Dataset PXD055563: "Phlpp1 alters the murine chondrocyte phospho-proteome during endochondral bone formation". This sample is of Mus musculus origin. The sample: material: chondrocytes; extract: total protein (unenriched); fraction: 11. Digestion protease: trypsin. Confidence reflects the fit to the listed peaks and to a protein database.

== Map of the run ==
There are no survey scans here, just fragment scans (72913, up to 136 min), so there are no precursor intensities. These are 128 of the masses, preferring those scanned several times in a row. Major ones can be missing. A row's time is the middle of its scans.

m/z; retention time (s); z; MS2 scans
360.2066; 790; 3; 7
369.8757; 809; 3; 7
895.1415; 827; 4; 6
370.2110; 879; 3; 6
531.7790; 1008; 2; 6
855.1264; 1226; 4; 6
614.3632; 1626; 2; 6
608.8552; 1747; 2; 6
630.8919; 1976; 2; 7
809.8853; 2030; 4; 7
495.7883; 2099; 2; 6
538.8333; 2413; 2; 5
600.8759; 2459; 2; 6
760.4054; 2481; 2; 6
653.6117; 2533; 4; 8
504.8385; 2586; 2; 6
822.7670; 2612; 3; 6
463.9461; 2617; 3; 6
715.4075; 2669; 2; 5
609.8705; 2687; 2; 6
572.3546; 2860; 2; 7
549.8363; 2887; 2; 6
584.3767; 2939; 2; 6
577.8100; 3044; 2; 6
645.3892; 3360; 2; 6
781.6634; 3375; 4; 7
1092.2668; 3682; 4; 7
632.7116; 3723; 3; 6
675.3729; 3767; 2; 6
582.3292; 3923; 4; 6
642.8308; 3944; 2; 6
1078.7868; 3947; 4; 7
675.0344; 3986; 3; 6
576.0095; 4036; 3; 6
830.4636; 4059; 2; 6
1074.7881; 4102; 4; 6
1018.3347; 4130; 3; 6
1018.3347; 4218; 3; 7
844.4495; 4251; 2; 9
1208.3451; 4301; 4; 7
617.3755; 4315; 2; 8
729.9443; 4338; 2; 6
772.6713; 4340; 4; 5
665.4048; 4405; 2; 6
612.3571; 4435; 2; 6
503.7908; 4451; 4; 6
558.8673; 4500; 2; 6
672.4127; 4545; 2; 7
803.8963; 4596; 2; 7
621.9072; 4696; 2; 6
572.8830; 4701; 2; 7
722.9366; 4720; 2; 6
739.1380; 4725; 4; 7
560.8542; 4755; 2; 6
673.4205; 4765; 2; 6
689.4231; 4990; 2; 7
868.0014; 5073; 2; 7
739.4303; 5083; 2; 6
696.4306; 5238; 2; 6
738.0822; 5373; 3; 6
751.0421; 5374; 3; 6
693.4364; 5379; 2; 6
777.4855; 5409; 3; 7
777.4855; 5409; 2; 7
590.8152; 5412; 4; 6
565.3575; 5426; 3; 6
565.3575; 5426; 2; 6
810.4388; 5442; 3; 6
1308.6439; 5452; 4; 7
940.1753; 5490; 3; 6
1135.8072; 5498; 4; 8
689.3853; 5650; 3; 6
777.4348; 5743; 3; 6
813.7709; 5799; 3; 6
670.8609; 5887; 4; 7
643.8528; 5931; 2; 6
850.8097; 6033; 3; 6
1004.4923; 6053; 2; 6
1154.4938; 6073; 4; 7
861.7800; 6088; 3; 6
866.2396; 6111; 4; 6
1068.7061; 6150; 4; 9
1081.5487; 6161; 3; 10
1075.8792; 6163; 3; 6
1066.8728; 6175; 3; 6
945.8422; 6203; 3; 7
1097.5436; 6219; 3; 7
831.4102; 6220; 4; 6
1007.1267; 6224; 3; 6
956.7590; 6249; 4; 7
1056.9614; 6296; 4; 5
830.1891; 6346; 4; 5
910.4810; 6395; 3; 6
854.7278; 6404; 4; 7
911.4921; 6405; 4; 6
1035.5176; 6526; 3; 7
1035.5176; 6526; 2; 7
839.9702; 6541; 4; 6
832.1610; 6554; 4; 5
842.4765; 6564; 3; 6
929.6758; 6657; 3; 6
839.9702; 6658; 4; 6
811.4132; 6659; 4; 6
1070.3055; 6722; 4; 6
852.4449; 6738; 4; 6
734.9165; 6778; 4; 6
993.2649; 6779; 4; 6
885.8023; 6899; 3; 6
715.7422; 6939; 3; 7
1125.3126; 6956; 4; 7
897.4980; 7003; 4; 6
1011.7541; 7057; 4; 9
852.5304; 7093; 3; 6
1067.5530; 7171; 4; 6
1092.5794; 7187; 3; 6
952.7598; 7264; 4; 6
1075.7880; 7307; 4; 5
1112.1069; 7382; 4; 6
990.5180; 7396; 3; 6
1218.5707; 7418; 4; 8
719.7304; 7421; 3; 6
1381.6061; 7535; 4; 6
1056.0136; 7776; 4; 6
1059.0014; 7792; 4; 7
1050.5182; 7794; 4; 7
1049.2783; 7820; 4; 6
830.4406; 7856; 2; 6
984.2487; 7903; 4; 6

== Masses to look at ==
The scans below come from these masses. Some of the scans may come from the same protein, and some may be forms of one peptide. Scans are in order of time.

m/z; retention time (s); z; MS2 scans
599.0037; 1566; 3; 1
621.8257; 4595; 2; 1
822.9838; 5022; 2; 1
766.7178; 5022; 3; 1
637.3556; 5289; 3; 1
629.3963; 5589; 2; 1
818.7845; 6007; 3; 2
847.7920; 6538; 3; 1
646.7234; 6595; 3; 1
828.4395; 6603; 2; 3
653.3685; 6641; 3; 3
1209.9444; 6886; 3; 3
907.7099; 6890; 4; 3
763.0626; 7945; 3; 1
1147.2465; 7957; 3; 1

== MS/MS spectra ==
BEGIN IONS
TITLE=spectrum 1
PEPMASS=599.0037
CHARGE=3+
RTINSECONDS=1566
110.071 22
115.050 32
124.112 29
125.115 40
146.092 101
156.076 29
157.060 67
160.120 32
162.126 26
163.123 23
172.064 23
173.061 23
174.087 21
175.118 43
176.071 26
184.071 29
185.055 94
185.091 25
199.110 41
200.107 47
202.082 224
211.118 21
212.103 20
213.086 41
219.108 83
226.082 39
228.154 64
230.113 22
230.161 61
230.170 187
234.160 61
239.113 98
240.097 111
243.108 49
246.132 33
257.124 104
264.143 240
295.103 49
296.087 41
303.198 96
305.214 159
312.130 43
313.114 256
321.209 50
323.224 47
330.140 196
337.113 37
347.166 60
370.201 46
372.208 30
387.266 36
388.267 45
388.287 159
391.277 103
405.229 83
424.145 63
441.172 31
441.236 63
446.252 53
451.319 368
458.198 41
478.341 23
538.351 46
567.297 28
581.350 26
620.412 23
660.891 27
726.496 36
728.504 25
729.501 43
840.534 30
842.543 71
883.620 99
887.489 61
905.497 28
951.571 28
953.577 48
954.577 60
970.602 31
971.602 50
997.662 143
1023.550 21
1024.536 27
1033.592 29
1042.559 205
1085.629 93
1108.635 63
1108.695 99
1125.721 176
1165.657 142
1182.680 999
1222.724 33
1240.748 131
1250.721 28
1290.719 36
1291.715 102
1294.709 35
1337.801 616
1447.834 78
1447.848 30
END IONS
Fragment ions:
- 174.087: a2
- 184.071: b2-18
- 185.055: b2-17
- 202.082: b2
- 305.214: whole tag
- 312.130: b3-18
- 313.114: b3-17
- 330.140: b3
- 441.172: b4-17
- 451.319: y1
- 458.198: b4
- 660.891: y6-17(2+)
- 883.620: y2
- 887.489: int. PDQNK[TMTpro]
- 997.662: y3
- 1108.695: y4-17
- 1125.721: y4
- 1240.748: y5
- 1337.801: y6
- 1447.848: y7-18
Putative peptide: SNQQPDQNK[TMTpro]K[TMTpro], probability 0.99
Protein: RIKEN cDNA 4930523C07 gene (4930523C07Rik, E9Q2T4)

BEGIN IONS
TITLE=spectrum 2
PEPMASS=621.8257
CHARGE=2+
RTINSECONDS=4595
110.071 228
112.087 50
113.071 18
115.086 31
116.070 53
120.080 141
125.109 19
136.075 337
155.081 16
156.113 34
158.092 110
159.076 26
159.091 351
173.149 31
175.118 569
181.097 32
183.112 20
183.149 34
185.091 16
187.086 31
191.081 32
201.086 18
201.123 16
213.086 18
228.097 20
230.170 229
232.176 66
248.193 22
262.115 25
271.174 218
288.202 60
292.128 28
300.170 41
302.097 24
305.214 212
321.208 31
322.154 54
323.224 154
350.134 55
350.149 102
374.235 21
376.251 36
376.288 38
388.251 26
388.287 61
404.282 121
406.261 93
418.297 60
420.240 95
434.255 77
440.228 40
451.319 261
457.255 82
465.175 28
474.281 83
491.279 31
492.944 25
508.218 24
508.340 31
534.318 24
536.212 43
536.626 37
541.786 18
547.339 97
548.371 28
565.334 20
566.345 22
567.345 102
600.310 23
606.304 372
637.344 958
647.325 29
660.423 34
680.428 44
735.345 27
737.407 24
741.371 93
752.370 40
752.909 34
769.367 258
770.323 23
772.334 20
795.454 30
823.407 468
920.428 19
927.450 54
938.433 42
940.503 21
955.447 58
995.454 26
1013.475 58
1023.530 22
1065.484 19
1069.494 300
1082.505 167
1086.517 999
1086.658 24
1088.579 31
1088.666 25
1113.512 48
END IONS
Fragment ions:
- 112.087: imm R-17
- 136.075: imm Y
- 158.092: y1-17
- 159.091: imm W
- 175.118: y1
- 271.174: y2-17
- 288.202: y2
- 300.170: int. WL
- 305.214: whole tag
- 322.154: int. YW-28
- 350.134: int. ADY
- 350.149: int. YW
- 420.240: b1
- 457.255: y3-17
- 465.175: int. DYW
- 474.281: y3
- 491.279: b2
- 536.212: int. ADYW
- 606.304: b3
- 637.344: y4
- 735.345: y5-17
- 741.371: a4
- 752.370: y5
- 769.367: b4
- 823.407: y6
- 927.450: a5
- 955.447: b5
Putative peptide: [TMTpro]-DADYWLR, probability 0.99
Protein: Phosphatidylinositol 4-kinase type 2-alpha (Pi4k2a, Q2TBE6)

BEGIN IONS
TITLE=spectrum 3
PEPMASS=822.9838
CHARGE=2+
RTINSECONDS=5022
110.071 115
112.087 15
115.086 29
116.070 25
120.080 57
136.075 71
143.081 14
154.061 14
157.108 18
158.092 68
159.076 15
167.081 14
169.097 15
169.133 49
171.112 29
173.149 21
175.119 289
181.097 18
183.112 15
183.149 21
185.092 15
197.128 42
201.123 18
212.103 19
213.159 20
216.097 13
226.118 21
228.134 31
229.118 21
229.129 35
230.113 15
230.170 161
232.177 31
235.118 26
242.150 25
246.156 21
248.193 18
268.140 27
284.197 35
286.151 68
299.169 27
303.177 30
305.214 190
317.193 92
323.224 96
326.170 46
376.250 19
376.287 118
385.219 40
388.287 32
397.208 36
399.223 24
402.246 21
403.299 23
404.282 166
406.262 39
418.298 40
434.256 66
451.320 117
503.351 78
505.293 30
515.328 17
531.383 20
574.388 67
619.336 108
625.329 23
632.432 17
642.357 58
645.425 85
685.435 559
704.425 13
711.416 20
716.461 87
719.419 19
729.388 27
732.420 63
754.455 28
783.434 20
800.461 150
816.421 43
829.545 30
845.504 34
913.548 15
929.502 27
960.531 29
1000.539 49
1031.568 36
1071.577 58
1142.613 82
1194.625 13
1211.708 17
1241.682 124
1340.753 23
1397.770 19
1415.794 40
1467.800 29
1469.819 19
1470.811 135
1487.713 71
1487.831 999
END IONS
Fragment ions:
- 112.087: imm R-17
- 157.108: y1-18
- 158.092: y1-17
- 175.119: y1
- 229.129: y2-17
- 242.150: int. VAA
- 246.156: y2
- 305.214: whole tag
- 317.193: y3
- 326.170: int. PVE
- 376.287: a1
- 397.208: int. PVEA
- 404.282: b1
- 503.351: b2
- 574.388: b3
- 625.329: y6-17
- 642.357: y6
- 645.425: b4
- 716.461: b5
- 729.388: y7
- 816.421: y8
- 829.545: b6
- 929.502: y9
- 1000.539: y10
- 1071.577: y11
- 1142.613: y12
- 1241.682: y13
Putative peptide: [TMTpro]-VVAAALSSPVEAAR, probability 0.99
Protein: Putative gag-pol protein (gag-pol, A0A346I7J8)

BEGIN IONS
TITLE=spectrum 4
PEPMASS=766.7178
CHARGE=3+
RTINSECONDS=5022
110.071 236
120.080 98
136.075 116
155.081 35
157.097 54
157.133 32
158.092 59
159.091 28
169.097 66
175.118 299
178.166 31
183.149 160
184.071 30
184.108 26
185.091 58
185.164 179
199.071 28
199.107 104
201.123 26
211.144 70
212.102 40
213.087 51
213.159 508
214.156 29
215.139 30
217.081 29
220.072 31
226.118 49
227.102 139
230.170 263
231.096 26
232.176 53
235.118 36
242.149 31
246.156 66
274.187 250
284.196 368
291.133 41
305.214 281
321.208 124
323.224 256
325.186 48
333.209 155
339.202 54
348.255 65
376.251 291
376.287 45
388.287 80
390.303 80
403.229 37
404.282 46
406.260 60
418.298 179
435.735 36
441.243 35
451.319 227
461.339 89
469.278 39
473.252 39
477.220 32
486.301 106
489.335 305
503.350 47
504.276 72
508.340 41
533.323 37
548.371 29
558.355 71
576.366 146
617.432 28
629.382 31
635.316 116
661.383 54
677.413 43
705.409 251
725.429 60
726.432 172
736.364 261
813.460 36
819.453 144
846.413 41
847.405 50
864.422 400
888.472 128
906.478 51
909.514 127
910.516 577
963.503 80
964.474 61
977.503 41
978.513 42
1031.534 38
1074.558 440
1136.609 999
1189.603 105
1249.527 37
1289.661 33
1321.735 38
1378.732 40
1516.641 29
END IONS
Fragment ions:
- 158.092: y1-17
- 175.118: y1
- 274.187: y2
- 305.214: whole tag
- 325.186: int. NPI
- 339.202: int. PIQ
- 348.255: a1
- 376.251: b1
- 403.229: y3
- 461.339: a2
- 489.335: b2
- 504.276: y4
- 548.371: a3
- 558.355: b3-18
- 576.366: b3
- 635.316: y5
- 677.413: a4
- 705.409: b4
- 736.364: y6
- 819.453: b5
- 846.413: y7-18
- 864.422: y7
- 888.472: b6-18
- 906.478: b6
- 963.503: b7
- 977.503: y8
- 978.513: y8 iso1
- 1074.558: y9
Putative peptide: [TMTpro]-ALSENSGM[Oxidation]NPIQTMTEVR, probability 0.99
Protein: T-complex protein 1 subunit epsilon (Cct5, P80316)

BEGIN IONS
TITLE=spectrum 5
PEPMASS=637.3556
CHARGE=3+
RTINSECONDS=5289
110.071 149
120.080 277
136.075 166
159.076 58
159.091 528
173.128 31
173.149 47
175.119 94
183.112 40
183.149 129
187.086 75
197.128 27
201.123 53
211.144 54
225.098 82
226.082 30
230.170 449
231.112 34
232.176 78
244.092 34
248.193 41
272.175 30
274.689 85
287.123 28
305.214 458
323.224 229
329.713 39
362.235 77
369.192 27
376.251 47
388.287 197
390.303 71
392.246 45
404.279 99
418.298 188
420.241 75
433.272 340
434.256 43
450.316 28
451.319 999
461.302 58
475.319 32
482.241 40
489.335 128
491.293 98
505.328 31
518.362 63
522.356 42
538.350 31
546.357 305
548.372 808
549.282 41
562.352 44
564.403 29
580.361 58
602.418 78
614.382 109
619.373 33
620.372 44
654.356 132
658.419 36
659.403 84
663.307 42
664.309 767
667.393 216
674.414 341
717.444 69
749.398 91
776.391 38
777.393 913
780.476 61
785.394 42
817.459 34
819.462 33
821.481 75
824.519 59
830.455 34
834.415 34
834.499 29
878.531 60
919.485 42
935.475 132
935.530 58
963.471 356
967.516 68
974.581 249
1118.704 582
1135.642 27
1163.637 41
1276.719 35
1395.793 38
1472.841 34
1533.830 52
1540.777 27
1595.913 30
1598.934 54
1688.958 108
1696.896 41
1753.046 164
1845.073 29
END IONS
Fragment ions:
- 159.091: imm W
- 274.689: y2(2+)
- 305.214: whole tag
- 392.246: a1
- 420.241: b1
- 451.319: y1
- 548.372: y2
- 549.282: b2
- 658.419: y3-18
- 659.403: y3-17
- 664.309: b3
- 749.398: a4
- 777.393: b4
- 834.499: y5
- 935.475: a5
- 963.471: b5
Putative peptide: [TMTpro]-DEDLWISAQPK[TMTpro], probability 0.99
Protein: RIKEN cDNA 4930523C07 gene (4930523C07Rik, E9Q2T4)

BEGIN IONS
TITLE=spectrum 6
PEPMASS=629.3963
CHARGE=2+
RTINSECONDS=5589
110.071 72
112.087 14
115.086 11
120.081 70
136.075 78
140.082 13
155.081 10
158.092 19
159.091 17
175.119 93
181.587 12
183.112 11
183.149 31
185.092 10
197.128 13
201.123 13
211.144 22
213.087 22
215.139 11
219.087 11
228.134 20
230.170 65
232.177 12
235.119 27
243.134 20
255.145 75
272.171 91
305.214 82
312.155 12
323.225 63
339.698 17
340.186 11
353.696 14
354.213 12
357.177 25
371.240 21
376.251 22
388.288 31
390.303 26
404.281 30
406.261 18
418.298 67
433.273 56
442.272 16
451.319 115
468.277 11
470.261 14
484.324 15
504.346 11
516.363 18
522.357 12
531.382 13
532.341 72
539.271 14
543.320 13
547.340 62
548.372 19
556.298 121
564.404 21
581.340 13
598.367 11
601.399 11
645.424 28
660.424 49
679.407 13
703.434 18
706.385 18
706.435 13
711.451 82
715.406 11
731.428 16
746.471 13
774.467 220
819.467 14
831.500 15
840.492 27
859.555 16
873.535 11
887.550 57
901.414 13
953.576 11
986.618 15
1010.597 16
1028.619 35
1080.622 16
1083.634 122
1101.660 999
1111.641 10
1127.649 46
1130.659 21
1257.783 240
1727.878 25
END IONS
Fragment ions:
- 112.087: imm R-17
- 158.092: y1-17
- 175.119: y1
- 255.145: y2-17
- 272.171: y2
- 305.214: whole tag
- 354.213: y3-17
- 357.177: int. ELN
- 371.240: y3
- 390.303: a1
- 418.298: b1
- 470.261: int. ELNI
- 484.324: y4
- 547.340: b2
- 581.340: y5-17
- 598.367: y5
- 660.424: b3
- 711.451: y6
- 746.471: a4
- 774.467: b4
- 840.492: y7
- 859.555: a5
- 887.550: b5
- 986.618: b6
- 1257.783: precursor
Putative peptide: [TMTpro]-LELNIVPR, probability 0.99
Protein: Phosphatidylinositol 4-kinase type 2-alpha (Pi4k2a, Q2TBE6)

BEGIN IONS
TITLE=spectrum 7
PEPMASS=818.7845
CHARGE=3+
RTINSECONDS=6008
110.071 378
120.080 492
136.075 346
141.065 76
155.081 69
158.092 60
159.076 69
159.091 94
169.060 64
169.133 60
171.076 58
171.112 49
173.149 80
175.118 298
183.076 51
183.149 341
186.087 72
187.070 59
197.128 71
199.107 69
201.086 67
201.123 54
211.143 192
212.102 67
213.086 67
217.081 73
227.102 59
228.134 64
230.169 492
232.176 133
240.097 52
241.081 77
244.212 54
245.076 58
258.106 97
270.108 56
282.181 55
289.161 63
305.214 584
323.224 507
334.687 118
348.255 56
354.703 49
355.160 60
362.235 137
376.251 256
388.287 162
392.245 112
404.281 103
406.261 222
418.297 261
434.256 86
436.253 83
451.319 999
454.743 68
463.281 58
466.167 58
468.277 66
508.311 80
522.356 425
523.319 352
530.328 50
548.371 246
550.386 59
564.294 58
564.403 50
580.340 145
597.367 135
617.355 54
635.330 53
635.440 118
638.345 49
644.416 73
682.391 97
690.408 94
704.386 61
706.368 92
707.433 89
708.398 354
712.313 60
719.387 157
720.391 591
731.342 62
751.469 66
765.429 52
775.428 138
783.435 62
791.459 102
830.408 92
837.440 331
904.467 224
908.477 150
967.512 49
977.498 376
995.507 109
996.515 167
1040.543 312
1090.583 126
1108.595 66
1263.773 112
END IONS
Fragment ions:
- 120.080: imm F
- 240.097: int. AGE-18
- 258.106: int. AGE
- 282.181: int. PLA
- 305.214: whole tag
- 348.255: a1
- 376.251: b1
- 451.319: y1
- 522.356: y2
- 523.319: b2
- 580.340: b3
- 635.440: y3
- 708.398: b4
- 765.429: y12-17(2+)
- 837.440: b5
- 908.477: b6
- 967.512: a7
- 977.498: b7-18
- 995.507: b7
- 1090.583: b8-18
- 1108.595: b8
Putative peptide: [TMTpro]-AFGQEASLPLAGEEDLAK[TMTpro], probability 0.99
Protein: Zinc finger matrin-type protein 3 (Zmat3, O54836)

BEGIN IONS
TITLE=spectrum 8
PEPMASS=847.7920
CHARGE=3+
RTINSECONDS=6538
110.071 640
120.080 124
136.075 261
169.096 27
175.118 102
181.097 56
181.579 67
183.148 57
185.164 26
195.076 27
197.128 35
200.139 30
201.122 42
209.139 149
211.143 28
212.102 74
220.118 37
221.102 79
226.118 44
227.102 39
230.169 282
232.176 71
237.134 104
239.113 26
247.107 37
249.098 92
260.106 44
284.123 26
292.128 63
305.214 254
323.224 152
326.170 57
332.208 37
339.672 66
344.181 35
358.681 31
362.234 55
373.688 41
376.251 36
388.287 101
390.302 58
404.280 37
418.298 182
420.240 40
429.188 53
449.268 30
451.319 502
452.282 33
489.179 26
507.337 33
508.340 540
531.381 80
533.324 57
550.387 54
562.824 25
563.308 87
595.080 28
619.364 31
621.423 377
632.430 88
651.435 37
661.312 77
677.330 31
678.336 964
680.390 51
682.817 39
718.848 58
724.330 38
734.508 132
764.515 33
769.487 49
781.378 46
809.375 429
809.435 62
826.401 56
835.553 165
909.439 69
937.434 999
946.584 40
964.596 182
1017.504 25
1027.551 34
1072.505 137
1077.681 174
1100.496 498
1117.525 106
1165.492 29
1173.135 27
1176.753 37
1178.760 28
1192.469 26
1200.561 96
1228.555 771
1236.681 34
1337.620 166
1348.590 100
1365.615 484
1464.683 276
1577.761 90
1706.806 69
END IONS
Fragment ions:
- 110.071: imm H
- 136.075: imm Y
- 209.139: int. HV-28
- 237.134: int. HV
- 260.106: int. MQ
- 292.128: int. QY
- 305.214: whole tag
- 326.170: int. IET-18
- 344.181: int. IET
- 362.234: b1
- 429.188: int. YQH
- 449.268: b2
- 451.319: y1
- 508.340: y2
- 563.308: b3
- 621.423: y3
- 661.312: b4-17
- 678.336: b4
- 724.330: b10-17(2+)
- 734.508: y4
- 781.378: a5
- 809.375: b5
- 835.553: y5
- 909.439: a6
- 937.434: b6
- 946.584: y6-18
- 964.596: y6
- 1072.505: a7
- 1077.681: y7
- 1100.496: b7
- 1176.753: y8
- 1200.561: a8
- 1228.555: b8
- 1337.620: a9
- 1348.590: b9-17
- 1365.615: b9
- 1464.683: b10
- 1577.761: b11
- 1706.806: b12
Putative peptide: [TMTpro]-GSNDMQYQHVIETLIGK[TMTpro], probability 0.99
Protein: T-complex protein 1 subunit epsilon (Cct5, P80316)

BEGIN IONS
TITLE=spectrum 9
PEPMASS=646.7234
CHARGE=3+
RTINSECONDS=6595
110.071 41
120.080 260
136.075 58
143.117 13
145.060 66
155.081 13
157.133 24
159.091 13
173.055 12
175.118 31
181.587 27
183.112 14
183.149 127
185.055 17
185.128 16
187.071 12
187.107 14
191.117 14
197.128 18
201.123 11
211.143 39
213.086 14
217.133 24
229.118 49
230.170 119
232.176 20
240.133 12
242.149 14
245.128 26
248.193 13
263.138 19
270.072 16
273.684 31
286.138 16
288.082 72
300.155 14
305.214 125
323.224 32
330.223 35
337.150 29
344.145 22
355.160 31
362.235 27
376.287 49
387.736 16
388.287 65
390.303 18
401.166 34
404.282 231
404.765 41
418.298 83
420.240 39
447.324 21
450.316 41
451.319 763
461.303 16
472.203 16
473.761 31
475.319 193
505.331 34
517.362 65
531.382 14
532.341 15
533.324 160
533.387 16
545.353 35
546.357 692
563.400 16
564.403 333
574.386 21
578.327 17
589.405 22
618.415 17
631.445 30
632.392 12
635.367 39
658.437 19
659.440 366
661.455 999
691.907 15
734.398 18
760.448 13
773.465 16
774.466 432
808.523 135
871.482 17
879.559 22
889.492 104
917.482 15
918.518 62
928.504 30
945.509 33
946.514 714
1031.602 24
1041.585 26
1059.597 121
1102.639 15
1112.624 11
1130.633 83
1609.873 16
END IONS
Fragment ions:
- 120.080: imm F
- 145.060: int. N[Deamidated]G-28
- 157.133: int. AI-28
- 173.055: int. N[Deamidated]G
- 183.149: int. PL-28
- 185.128: int. AI
- 201.123: int. ID-28
- 211.143: int. PL
- 217.133: int. FP-28
- 229.118: int. ID
- 242.149: int. GLA
- 245.128: int. FP
- 286.138: int. N[Deamidated]GL
- 288.082: int. DN[Deamidated]G
- 300.155: int. AID
- 305.214: whole tag
- 344.145: int. IDN[Deamidated]
- 376.287: a1
- 401.166: int. IDN[Deamidated]G
- 404.282: b1
- 404.765: y4(2+)
- 447.324: a2
- 451.319: y1
- 475.319: b2
- 546.357: b3
- 564.403: y2
- 631.445: a4
- 659.440: b4
- 661.455: y3
- 774.466: b5
- 808.523: y4
- 871.482: b6-18
- 879.559: y5
- 889.492: b6
- 918.518: a7
- 928.504: b7-18
- 946.514: b7
- 1031.602: a8
- 1041.585: b8-18
- 1059.597: b8
- 1102.639: a9
- 1112.624: b9-18
- 1130.633: b9
Putative peptide: [TMTpro]-VAAIDN[Deamidated]GLAFPLK[TMTpro], probability 0.99
Protein: Phosphatidylinositol 4-kinase type 2-alpha (Pi4k2a, Q2TBE6)

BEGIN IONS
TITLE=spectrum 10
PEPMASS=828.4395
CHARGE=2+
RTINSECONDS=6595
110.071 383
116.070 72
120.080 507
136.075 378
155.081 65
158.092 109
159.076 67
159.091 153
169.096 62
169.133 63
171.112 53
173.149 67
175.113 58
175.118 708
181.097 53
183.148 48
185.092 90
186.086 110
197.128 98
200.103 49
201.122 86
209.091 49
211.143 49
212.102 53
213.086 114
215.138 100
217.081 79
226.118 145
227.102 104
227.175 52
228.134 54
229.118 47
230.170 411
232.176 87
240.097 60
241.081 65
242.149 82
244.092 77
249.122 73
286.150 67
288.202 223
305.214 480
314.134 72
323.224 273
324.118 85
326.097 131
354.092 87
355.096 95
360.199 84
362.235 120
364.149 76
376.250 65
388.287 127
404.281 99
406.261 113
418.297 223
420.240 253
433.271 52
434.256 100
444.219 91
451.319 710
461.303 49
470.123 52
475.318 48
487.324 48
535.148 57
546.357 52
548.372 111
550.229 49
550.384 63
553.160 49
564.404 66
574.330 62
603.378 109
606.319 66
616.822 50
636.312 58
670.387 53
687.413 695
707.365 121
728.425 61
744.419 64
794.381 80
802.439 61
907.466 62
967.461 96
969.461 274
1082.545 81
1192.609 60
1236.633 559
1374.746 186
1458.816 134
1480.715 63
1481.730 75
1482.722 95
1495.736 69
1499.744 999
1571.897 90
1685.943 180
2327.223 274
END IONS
Fragment ions:
- 120.080: imm F
- 158.092: y1-17
- 159.091: imm W
- 175.118: y1
- 286.150: y2-17
- 305.214: whole tag
- 360.199: y3
- 364.149: int. TFD
- 420.240: b1
- 444.219: y4-17
- 550.229: int. WTFD
- 574.330: y5
- 606.319: b2
- 670.387: y6-17
- 687.413: y6
- 707.365: b3
- 802.439: y7
- 969.461: b5
- 1082.545: b6
- 1236.633: y10
Putative peptide: [TMTpro]-DWTFDLLTGQR, probability 0.99
Protein: Putative gag-pol protein (gag-pol, A0A346I7J8)

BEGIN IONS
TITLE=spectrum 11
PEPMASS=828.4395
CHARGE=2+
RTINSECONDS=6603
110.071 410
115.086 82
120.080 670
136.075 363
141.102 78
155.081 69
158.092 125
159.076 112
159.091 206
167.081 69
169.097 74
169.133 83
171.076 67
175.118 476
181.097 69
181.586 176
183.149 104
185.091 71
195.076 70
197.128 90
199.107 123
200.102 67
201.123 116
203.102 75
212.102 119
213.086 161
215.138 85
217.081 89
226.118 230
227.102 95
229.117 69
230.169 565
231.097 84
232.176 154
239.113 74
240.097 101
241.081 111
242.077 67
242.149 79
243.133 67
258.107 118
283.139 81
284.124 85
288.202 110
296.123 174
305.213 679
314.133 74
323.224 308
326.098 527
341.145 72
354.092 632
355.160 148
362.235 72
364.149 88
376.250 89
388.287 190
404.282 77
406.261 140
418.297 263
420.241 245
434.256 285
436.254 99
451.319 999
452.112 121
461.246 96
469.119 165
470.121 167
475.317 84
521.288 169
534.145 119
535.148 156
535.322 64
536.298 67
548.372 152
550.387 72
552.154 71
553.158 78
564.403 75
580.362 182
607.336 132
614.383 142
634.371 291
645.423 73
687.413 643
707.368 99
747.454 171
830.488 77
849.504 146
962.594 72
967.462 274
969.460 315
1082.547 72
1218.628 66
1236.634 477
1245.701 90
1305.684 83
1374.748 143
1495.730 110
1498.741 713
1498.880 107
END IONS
The same precursor as scan 10 and at about the same time. The peaks in common include that scan's b1, b3, b5, b6, y1, y6 and y10.
Fragment ions:
- 120.080: imm F
- 158.092: y1-17
- 159.091: imm W
- 175.118: y1
- 305.213: whole tag
- 420.241: b1
- 461.246: y4
- 687.413: y6
- 707.368: b3
- 969.460: b5
- 1082.547: b6
- 1218.628: y10-18
- 1236.634: y10
Putative peptide: [TMTpro]-DWTFDLLTGQR, probability 0.99
Protein: Putative gag-pol protein (gag-pol, A0A346I7J8)

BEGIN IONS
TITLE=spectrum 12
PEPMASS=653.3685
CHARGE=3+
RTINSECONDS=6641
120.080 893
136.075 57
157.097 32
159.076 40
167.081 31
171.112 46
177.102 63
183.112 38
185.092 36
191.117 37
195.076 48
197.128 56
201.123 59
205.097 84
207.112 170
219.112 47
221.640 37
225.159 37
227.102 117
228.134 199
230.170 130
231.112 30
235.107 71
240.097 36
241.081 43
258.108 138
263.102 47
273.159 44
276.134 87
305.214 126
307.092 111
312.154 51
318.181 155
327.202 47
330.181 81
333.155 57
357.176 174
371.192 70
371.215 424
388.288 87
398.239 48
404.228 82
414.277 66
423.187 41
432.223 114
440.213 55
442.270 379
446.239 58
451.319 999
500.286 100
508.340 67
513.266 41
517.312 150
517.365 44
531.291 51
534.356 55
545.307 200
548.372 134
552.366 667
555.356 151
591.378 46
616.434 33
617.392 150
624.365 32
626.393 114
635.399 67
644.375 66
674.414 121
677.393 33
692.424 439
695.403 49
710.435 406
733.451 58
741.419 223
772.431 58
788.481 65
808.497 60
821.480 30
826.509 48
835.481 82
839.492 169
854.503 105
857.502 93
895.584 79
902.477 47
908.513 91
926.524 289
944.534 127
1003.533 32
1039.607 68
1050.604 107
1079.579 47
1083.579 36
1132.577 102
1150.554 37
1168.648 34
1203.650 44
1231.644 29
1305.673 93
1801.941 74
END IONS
Fragment ions:
- 120.080: imm F
- 157.097: int. GV
- 159.076: int. GT
- 171.112: b2
- 177.102: int. GF-28
- 183.112: int. IS-18
- 191.117: int. FA-28
- 201.123: int. IS
- 205.097: int. GF
- 207.112: int. SF-28
- 219.112: int. FA
- 228.134: int. VQ
- 235.107: int. SF
- 240.097: int. QE-18
- 258.108: int. QE
- 276.134: int. GFA
- 305.214: whole tag
- 318.181: b3
- 327.202: int. VVQ
- 333.155: int. GFAG
- 357.176: int. VQE
- 371.192: int. QEI
- 446.239: b5
- 451.319: y1
- 517.312: a6
- 534.356: y2-18
- 545.307: b6
- 552.366: y2
- 635.399: y3-18
- 644.375: b7
- 692.424: y4-18
- 710.435: y4
- 772.431: b8
- 839.492: y5-18
- 857.502: y5
- 926.524: y6-18
- 944.534: y6
- 1039.607: y7-18
- 1083.579: b11-18
- 1168.648: y8-18
- 1305.673: b13
Putative peptide: LGFAGVVQEISFGTTK[TMTpro], probability 0.99
Protein: T-complex protein 1 subunit epsilon (Cct5, P80316)

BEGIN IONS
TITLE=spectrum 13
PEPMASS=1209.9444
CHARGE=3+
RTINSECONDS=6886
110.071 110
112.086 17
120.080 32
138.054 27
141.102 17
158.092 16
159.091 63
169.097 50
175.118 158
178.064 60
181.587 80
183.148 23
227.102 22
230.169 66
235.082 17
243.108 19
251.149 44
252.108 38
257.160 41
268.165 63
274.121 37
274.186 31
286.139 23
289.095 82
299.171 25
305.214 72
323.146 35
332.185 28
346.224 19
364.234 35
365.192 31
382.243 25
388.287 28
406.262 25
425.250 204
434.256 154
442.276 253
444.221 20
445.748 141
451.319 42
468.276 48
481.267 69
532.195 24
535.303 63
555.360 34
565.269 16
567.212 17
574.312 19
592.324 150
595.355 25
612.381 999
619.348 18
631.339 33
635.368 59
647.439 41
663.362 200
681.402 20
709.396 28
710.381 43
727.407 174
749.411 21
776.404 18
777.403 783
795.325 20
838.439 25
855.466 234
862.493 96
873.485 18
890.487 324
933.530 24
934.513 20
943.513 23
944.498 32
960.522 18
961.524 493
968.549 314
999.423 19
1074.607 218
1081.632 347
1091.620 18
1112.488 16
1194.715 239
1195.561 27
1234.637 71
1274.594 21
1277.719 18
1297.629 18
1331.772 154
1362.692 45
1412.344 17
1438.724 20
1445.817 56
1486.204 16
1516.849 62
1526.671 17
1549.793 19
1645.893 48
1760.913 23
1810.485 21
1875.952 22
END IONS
Fragment ions:
- 110.071: imm H
- 112.086: imm R-17
- 120.080: imm F
- 141.102: int. PA-28
- 158.092: y1-17
- 159.091: imm W
- 169.097: int. PA
- 175.118: y1
- 243.108: int. GAN
- 251.149: int. HL
- 252.108: int. NH
- 257.160: y2-17
- 268.165: int. GLP
- 274.121: int. IC[Carbamidomethyl]
- 274.186: y2
- 286.139: int. N[Deamidated]GL
- 289.095: int. C[Carbamidomethyl]Q
- 299.171: int. ANL
- 305.214: whole tag
- 323.146: int. ANH
- 364.234: int. HLL
- 365.192: int. NHL
- 406.262: a1
- 425.250: y4-17
- 434.256: b1
- 442.276: y4
- 532.195: int. C[Carbamidomethyl]QWG
- 535.303: b2
- 555.360: y5
- 574.312: b3-18
- 592.324: b3
- 595.355: y6-17
- 612.381: y6
- 635.368: a4
- 663.362: b4
- 710.381: y7-17
- 727.407: y7
- 749.411: a5
- 777.403: b5
- 838.439: y8-17
- 855.466: y8
- 862.493: a6
- 890.487: b6
- 933.530: a7
- 943.513: b7-18
- 944.498: b7-17
- 961.524: b7
- 968.549: y9
- 1074.607: b8
- 1081.632: y10
- 1194.715: y11
- 1234.637: b9
- 1331.772: y12
- 1362.692: b10
- 1445.817: y13
- 1516.849: y14
- 1645.893: y15
- 1760.913: y16
- 1875.952: y17
Putative peptide: [TMTpro]-ETGANLAIC[Carbamidomethyl]QWGFDDEANHLLLQN[Deamidated]GLPAVR, probability 0.99
Protein: T-complex protein 1 subunit epsilon (Cct5, P80316)

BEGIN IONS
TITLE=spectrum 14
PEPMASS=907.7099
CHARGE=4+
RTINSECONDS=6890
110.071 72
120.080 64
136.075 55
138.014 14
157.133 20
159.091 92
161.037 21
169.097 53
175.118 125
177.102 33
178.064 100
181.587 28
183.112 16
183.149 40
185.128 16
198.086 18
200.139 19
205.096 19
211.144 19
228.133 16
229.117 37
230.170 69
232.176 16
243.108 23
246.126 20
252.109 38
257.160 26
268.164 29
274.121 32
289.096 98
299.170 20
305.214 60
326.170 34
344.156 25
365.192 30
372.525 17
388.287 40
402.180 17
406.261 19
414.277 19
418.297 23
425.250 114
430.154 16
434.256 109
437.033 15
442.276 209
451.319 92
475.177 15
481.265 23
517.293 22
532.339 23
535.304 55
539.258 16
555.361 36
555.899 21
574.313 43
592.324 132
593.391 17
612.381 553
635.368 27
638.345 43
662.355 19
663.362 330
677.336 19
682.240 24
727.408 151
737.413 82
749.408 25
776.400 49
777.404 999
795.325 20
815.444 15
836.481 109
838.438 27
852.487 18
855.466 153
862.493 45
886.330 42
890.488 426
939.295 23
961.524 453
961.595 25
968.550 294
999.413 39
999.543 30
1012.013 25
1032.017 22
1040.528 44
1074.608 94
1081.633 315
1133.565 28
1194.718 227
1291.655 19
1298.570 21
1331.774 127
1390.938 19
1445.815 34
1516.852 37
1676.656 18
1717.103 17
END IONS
The same neutral mass as scan 13, in a different charge state and at about the same time. Recurring here: that scan's y7, y8, y9, y10, y11, y12, y13 and y14.
Fragment ions:
- 110.071: imm H
- 120.080: imm F
- 157.133: int. LA-28
- 159.091: imm W
- 169.097: int. PA
- 175.118: y1
- 177.102: int. GF-28
- 183.149: int. LP-28
- 185.128: int. LA
- 200.139: int. NL-28
- 205.096: int. GF
- 211.144: int. LP
- 228.133: int. NL
- 243.108: int. GAN
- 246.126: int. IC[Carbamidomethyl]-28
- 252.109: int. NH
- 257.160: y2-17
- 268.164: int. GLP
- 274.121: int. IC[Carbamidomethyl]
- 289.096: int. C[Carbamidomethyl]Q
- 299.170: int. ANL
- 305.214: whole tag
- 344.156: int. TGAN
- 365.192: int. NHL
- 402.180: int. IC[Carbamidomethyl]Q
- 406.261: a1
- 425.250: y4-17
- 430.154: int. DEAN
- 434.256: b1
- 442.276: y4
- 475.177: int. C[Carbamidomethyl]QW
- 517.293: b2-18
- 535.304: b2
- 555.361: y5
- 574.313: b3-18
- 592.324: b3
- 612.381: y6
- 635.368: a4
- 663.362: b4
- 727.408: y7
- 749.408: a5
- 777.404: b5
- 838.438: y8-17
- 855.466: y8
- 862.493: a6
- 890.488: b6
- 961.524: b7
- 968.550: y9
- 1012.013: y18(2+)
- 1032.017: y19-17(2+)
- 1040.528: y19(2+)
- 1074.608: b8
- 1081.633: y10
- 1133.565: y20(2+)
- 1194.718: y11
- 1331.774: y12
- 1445.815: y13
- 1516.852: y14
Putative peptide: [TMTpro]-ETGANLAIC[Carbamidomethyl]QWGFDDEANHLLLQN[Deamidated]GLPAVR, probability 0.99
Protein: T-complex protein 1 subunit epsilon (Cct5, P80316)

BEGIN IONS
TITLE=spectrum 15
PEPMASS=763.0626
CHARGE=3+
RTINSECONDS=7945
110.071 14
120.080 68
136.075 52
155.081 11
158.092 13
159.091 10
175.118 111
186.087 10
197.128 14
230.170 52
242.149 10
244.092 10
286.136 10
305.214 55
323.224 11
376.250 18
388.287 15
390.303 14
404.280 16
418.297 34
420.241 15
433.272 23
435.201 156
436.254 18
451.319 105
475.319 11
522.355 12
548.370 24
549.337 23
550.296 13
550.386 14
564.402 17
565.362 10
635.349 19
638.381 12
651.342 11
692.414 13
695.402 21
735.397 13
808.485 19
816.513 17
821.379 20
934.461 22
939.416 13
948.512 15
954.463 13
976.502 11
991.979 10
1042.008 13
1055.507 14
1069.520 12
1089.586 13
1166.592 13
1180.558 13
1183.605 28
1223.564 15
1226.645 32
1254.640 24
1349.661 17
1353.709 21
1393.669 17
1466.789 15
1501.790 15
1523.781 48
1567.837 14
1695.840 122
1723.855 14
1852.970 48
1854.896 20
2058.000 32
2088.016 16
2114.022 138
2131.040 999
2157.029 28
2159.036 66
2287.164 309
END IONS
Fragment ions:
- 158.092: y1-17
- 175.118: y1
- 305.214: whole tag
- 433.272: b1
- 435.201: y3
- 635.349: b3
- 821.379: y7
- 934.461: y8
- 1183.605: b8
- 1226.645: a9
- 1254.640: b9
- 1353.709: b10
- 1466.789: b11
- 1501.790: y14
- 1567.837: b12
- 1723.855: y16
- 1852.970: b15
- 1854.896: y17
- 2287.164: precursor
Putative peptide: [TMTpro]-QMAEIAVNAVLTVADMER and a sodium ion in place of a proton (+21.982 Da), position not fixed by the fragments, probability 0.90
Protein: T-complex protein 1 subunit epsilon (Cct5, P80316)

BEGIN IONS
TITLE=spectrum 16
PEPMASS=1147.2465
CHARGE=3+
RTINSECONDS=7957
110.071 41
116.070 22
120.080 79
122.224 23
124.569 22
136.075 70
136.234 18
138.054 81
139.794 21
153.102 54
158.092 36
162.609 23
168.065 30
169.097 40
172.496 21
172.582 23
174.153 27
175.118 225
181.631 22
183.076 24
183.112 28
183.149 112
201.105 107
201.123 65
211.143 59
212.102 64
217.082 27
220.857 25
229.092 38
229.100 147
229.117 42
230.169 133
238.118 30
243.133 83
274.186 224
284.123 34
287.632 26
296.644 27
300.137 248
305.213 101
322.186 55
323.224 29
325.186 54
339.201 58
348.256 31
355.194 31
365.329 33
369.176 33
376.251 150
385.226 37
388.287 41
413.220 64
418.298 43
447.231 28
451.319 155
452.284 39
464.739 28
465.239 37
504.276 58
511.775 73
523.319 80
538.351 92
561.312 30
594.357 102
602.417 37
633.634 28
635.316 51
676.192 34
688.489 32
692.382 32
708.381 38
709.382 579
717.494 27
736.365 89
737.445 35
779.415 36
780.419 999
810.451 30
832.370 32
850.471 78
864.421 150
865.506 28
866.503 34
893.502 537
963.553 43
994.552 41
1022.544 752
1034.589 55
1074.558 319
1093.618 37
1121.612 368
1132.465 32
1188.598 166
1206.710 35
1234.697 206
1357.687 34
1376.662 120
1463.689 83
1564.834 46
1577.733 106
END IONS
Relative to scan 4, the neutral mass is about 1141.59 Da heavier. The peaks in common include scan 4's b1, y1, y2, y4, y5, y6, y7 and y9.
Fragment ions:
- 120.080: imm F
- 158.092: y1-17
- 175.118: y1
- 183.112: int. LS-18
- 183.149: int. IP-28
- 201.105: int. PM-28
- 201.123: int. LS
- 211.143: int. IP
- 212.102: int. NP
- 217.082: int. SE
- 229.100: int. PM
- 229.117: int. EV
- 243.133: int. LE
- 274.186: y2
- 300.137: int. PMA
- 305.213: whole tag
- 325.186: int. NPI
- 339.201: int. PIQ
- 348.256: a1
- 376.251: b1
- 413.220: int. IPMA
- 504.276: y4
- 523.319: b2
- 594.357: b3
- 635.316: y5
- 709.382: b4
- 736.365: y6
- 780.419: b5
- 864.421: y7
- 865.506: a6
- 893.502: b6
- 994.552: a7
- 1022.544: b7
- 1074.558: y9
- 1093.618: a8
- 1121.612: b8
- 1188.598: y10
- 1234.697: b9
- 1376.662: y12
- 1463.689: y13
- 1577.733: y14
Putative peptide: [TMTpro]-AFADALEVIPMALSENSGMNPIQTMTEVR, probability 0.99
Protein: T-complex protein 1 subunit epsilon (Cct5, P80316)

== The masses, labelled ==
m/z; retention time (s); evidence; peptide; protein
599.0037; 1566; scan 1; SNQQPDQNK[TMTpro]K[TMTpro]; RIKEN cDNA 4930523C07 gene (E9Q2T4)
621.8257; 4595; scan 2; [TMTpro]-DADYWLR; Pi4k2a
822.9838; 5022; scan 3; [TMTpro]-VVAAALSSPVEAAR; gag-pol
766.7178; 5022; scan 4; [TMTpro]-ALSENSGM[Oxidation]NPIQTMTEVR; Cct5
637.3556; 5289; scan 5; [TMTpro]-DEDLWISAQPK[TMTpro]; RIKEN cDNA 4930523C07 gene (E9Q2T4)
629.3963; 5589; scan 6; [TMTpro]-LELNIVPR; Pi4k2a
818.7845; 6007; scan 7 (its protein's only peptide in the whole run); [TMTpro]-AFGQEASLPLAGEEDLAK[TMTpro]; Zmat3 (rests on one peptide)
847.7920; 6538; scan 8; [TMTpro]-GSNDMQYQHVIETLIGK[TMTpro]; Cct5
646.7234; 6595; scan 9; [TMTpro]-VAAIDN[Deamidated]GLAFPLK[TMTpro]; Pi4k2a
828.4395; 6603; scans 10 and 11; [TMTpro]-DWTFDLLTGQR; gag-pol
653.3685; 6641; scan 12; LGFAGVVQEISFGTTK[TMTpro]; Cct5
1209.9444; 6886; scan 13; [TMTpro]-ETGANLAIC[Carbamidomethyl]QWGFDDEANHLLLQN[Deamidated]GLPAVR; Cct5
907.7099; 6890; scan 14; [TMTpro]-ETGANLAIC[Carbamidomethyl]QWGFDDEANHLLLQN[Deamidated]GLPAVR; Cct5
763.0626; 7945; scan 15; [TMTpro]-QMAEIAVNAVLTVADMER plus a sodium ion in place of a proton (+21.982 Da), site not determined; Cct5
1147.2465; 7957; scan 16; [TMTpro]-AFADALEVIPMALSENSGMNPIQTMTEVR; Cct5

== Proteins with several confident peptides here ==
- Scans 1 and 5: 2 peptides of RIKEN cDNA 4930523C07 gene (4930523C07Rik, E9Q2T4). These scans cover residues 58-67 and 77-87 of its 99 residues.
- Scans 2, 6 and 9: 3 peptides of Phosphatidylinositol 4-kinase type 2-alpha (Pi4k2a, Q2TBE6). These scans cover residues 203-210, 269-275 and 342-354 of its 479 residues.
- Scans 3, 10 and 11: 2 peptides of Putative gag-pol protein (gag-pol, A0A346I7J8). These scans cover residues 303-313 and 753-766 of its 1067 residues.
- Scans 4, 8, 12, 13, 14, 15 and 16: 6 peptides of T-complex protein 1 subunit epsilon (Cct5, P80316). These scans cover residues 184-201, 294-323, 353-368, 450-478 and 497-513 of its 541 residues.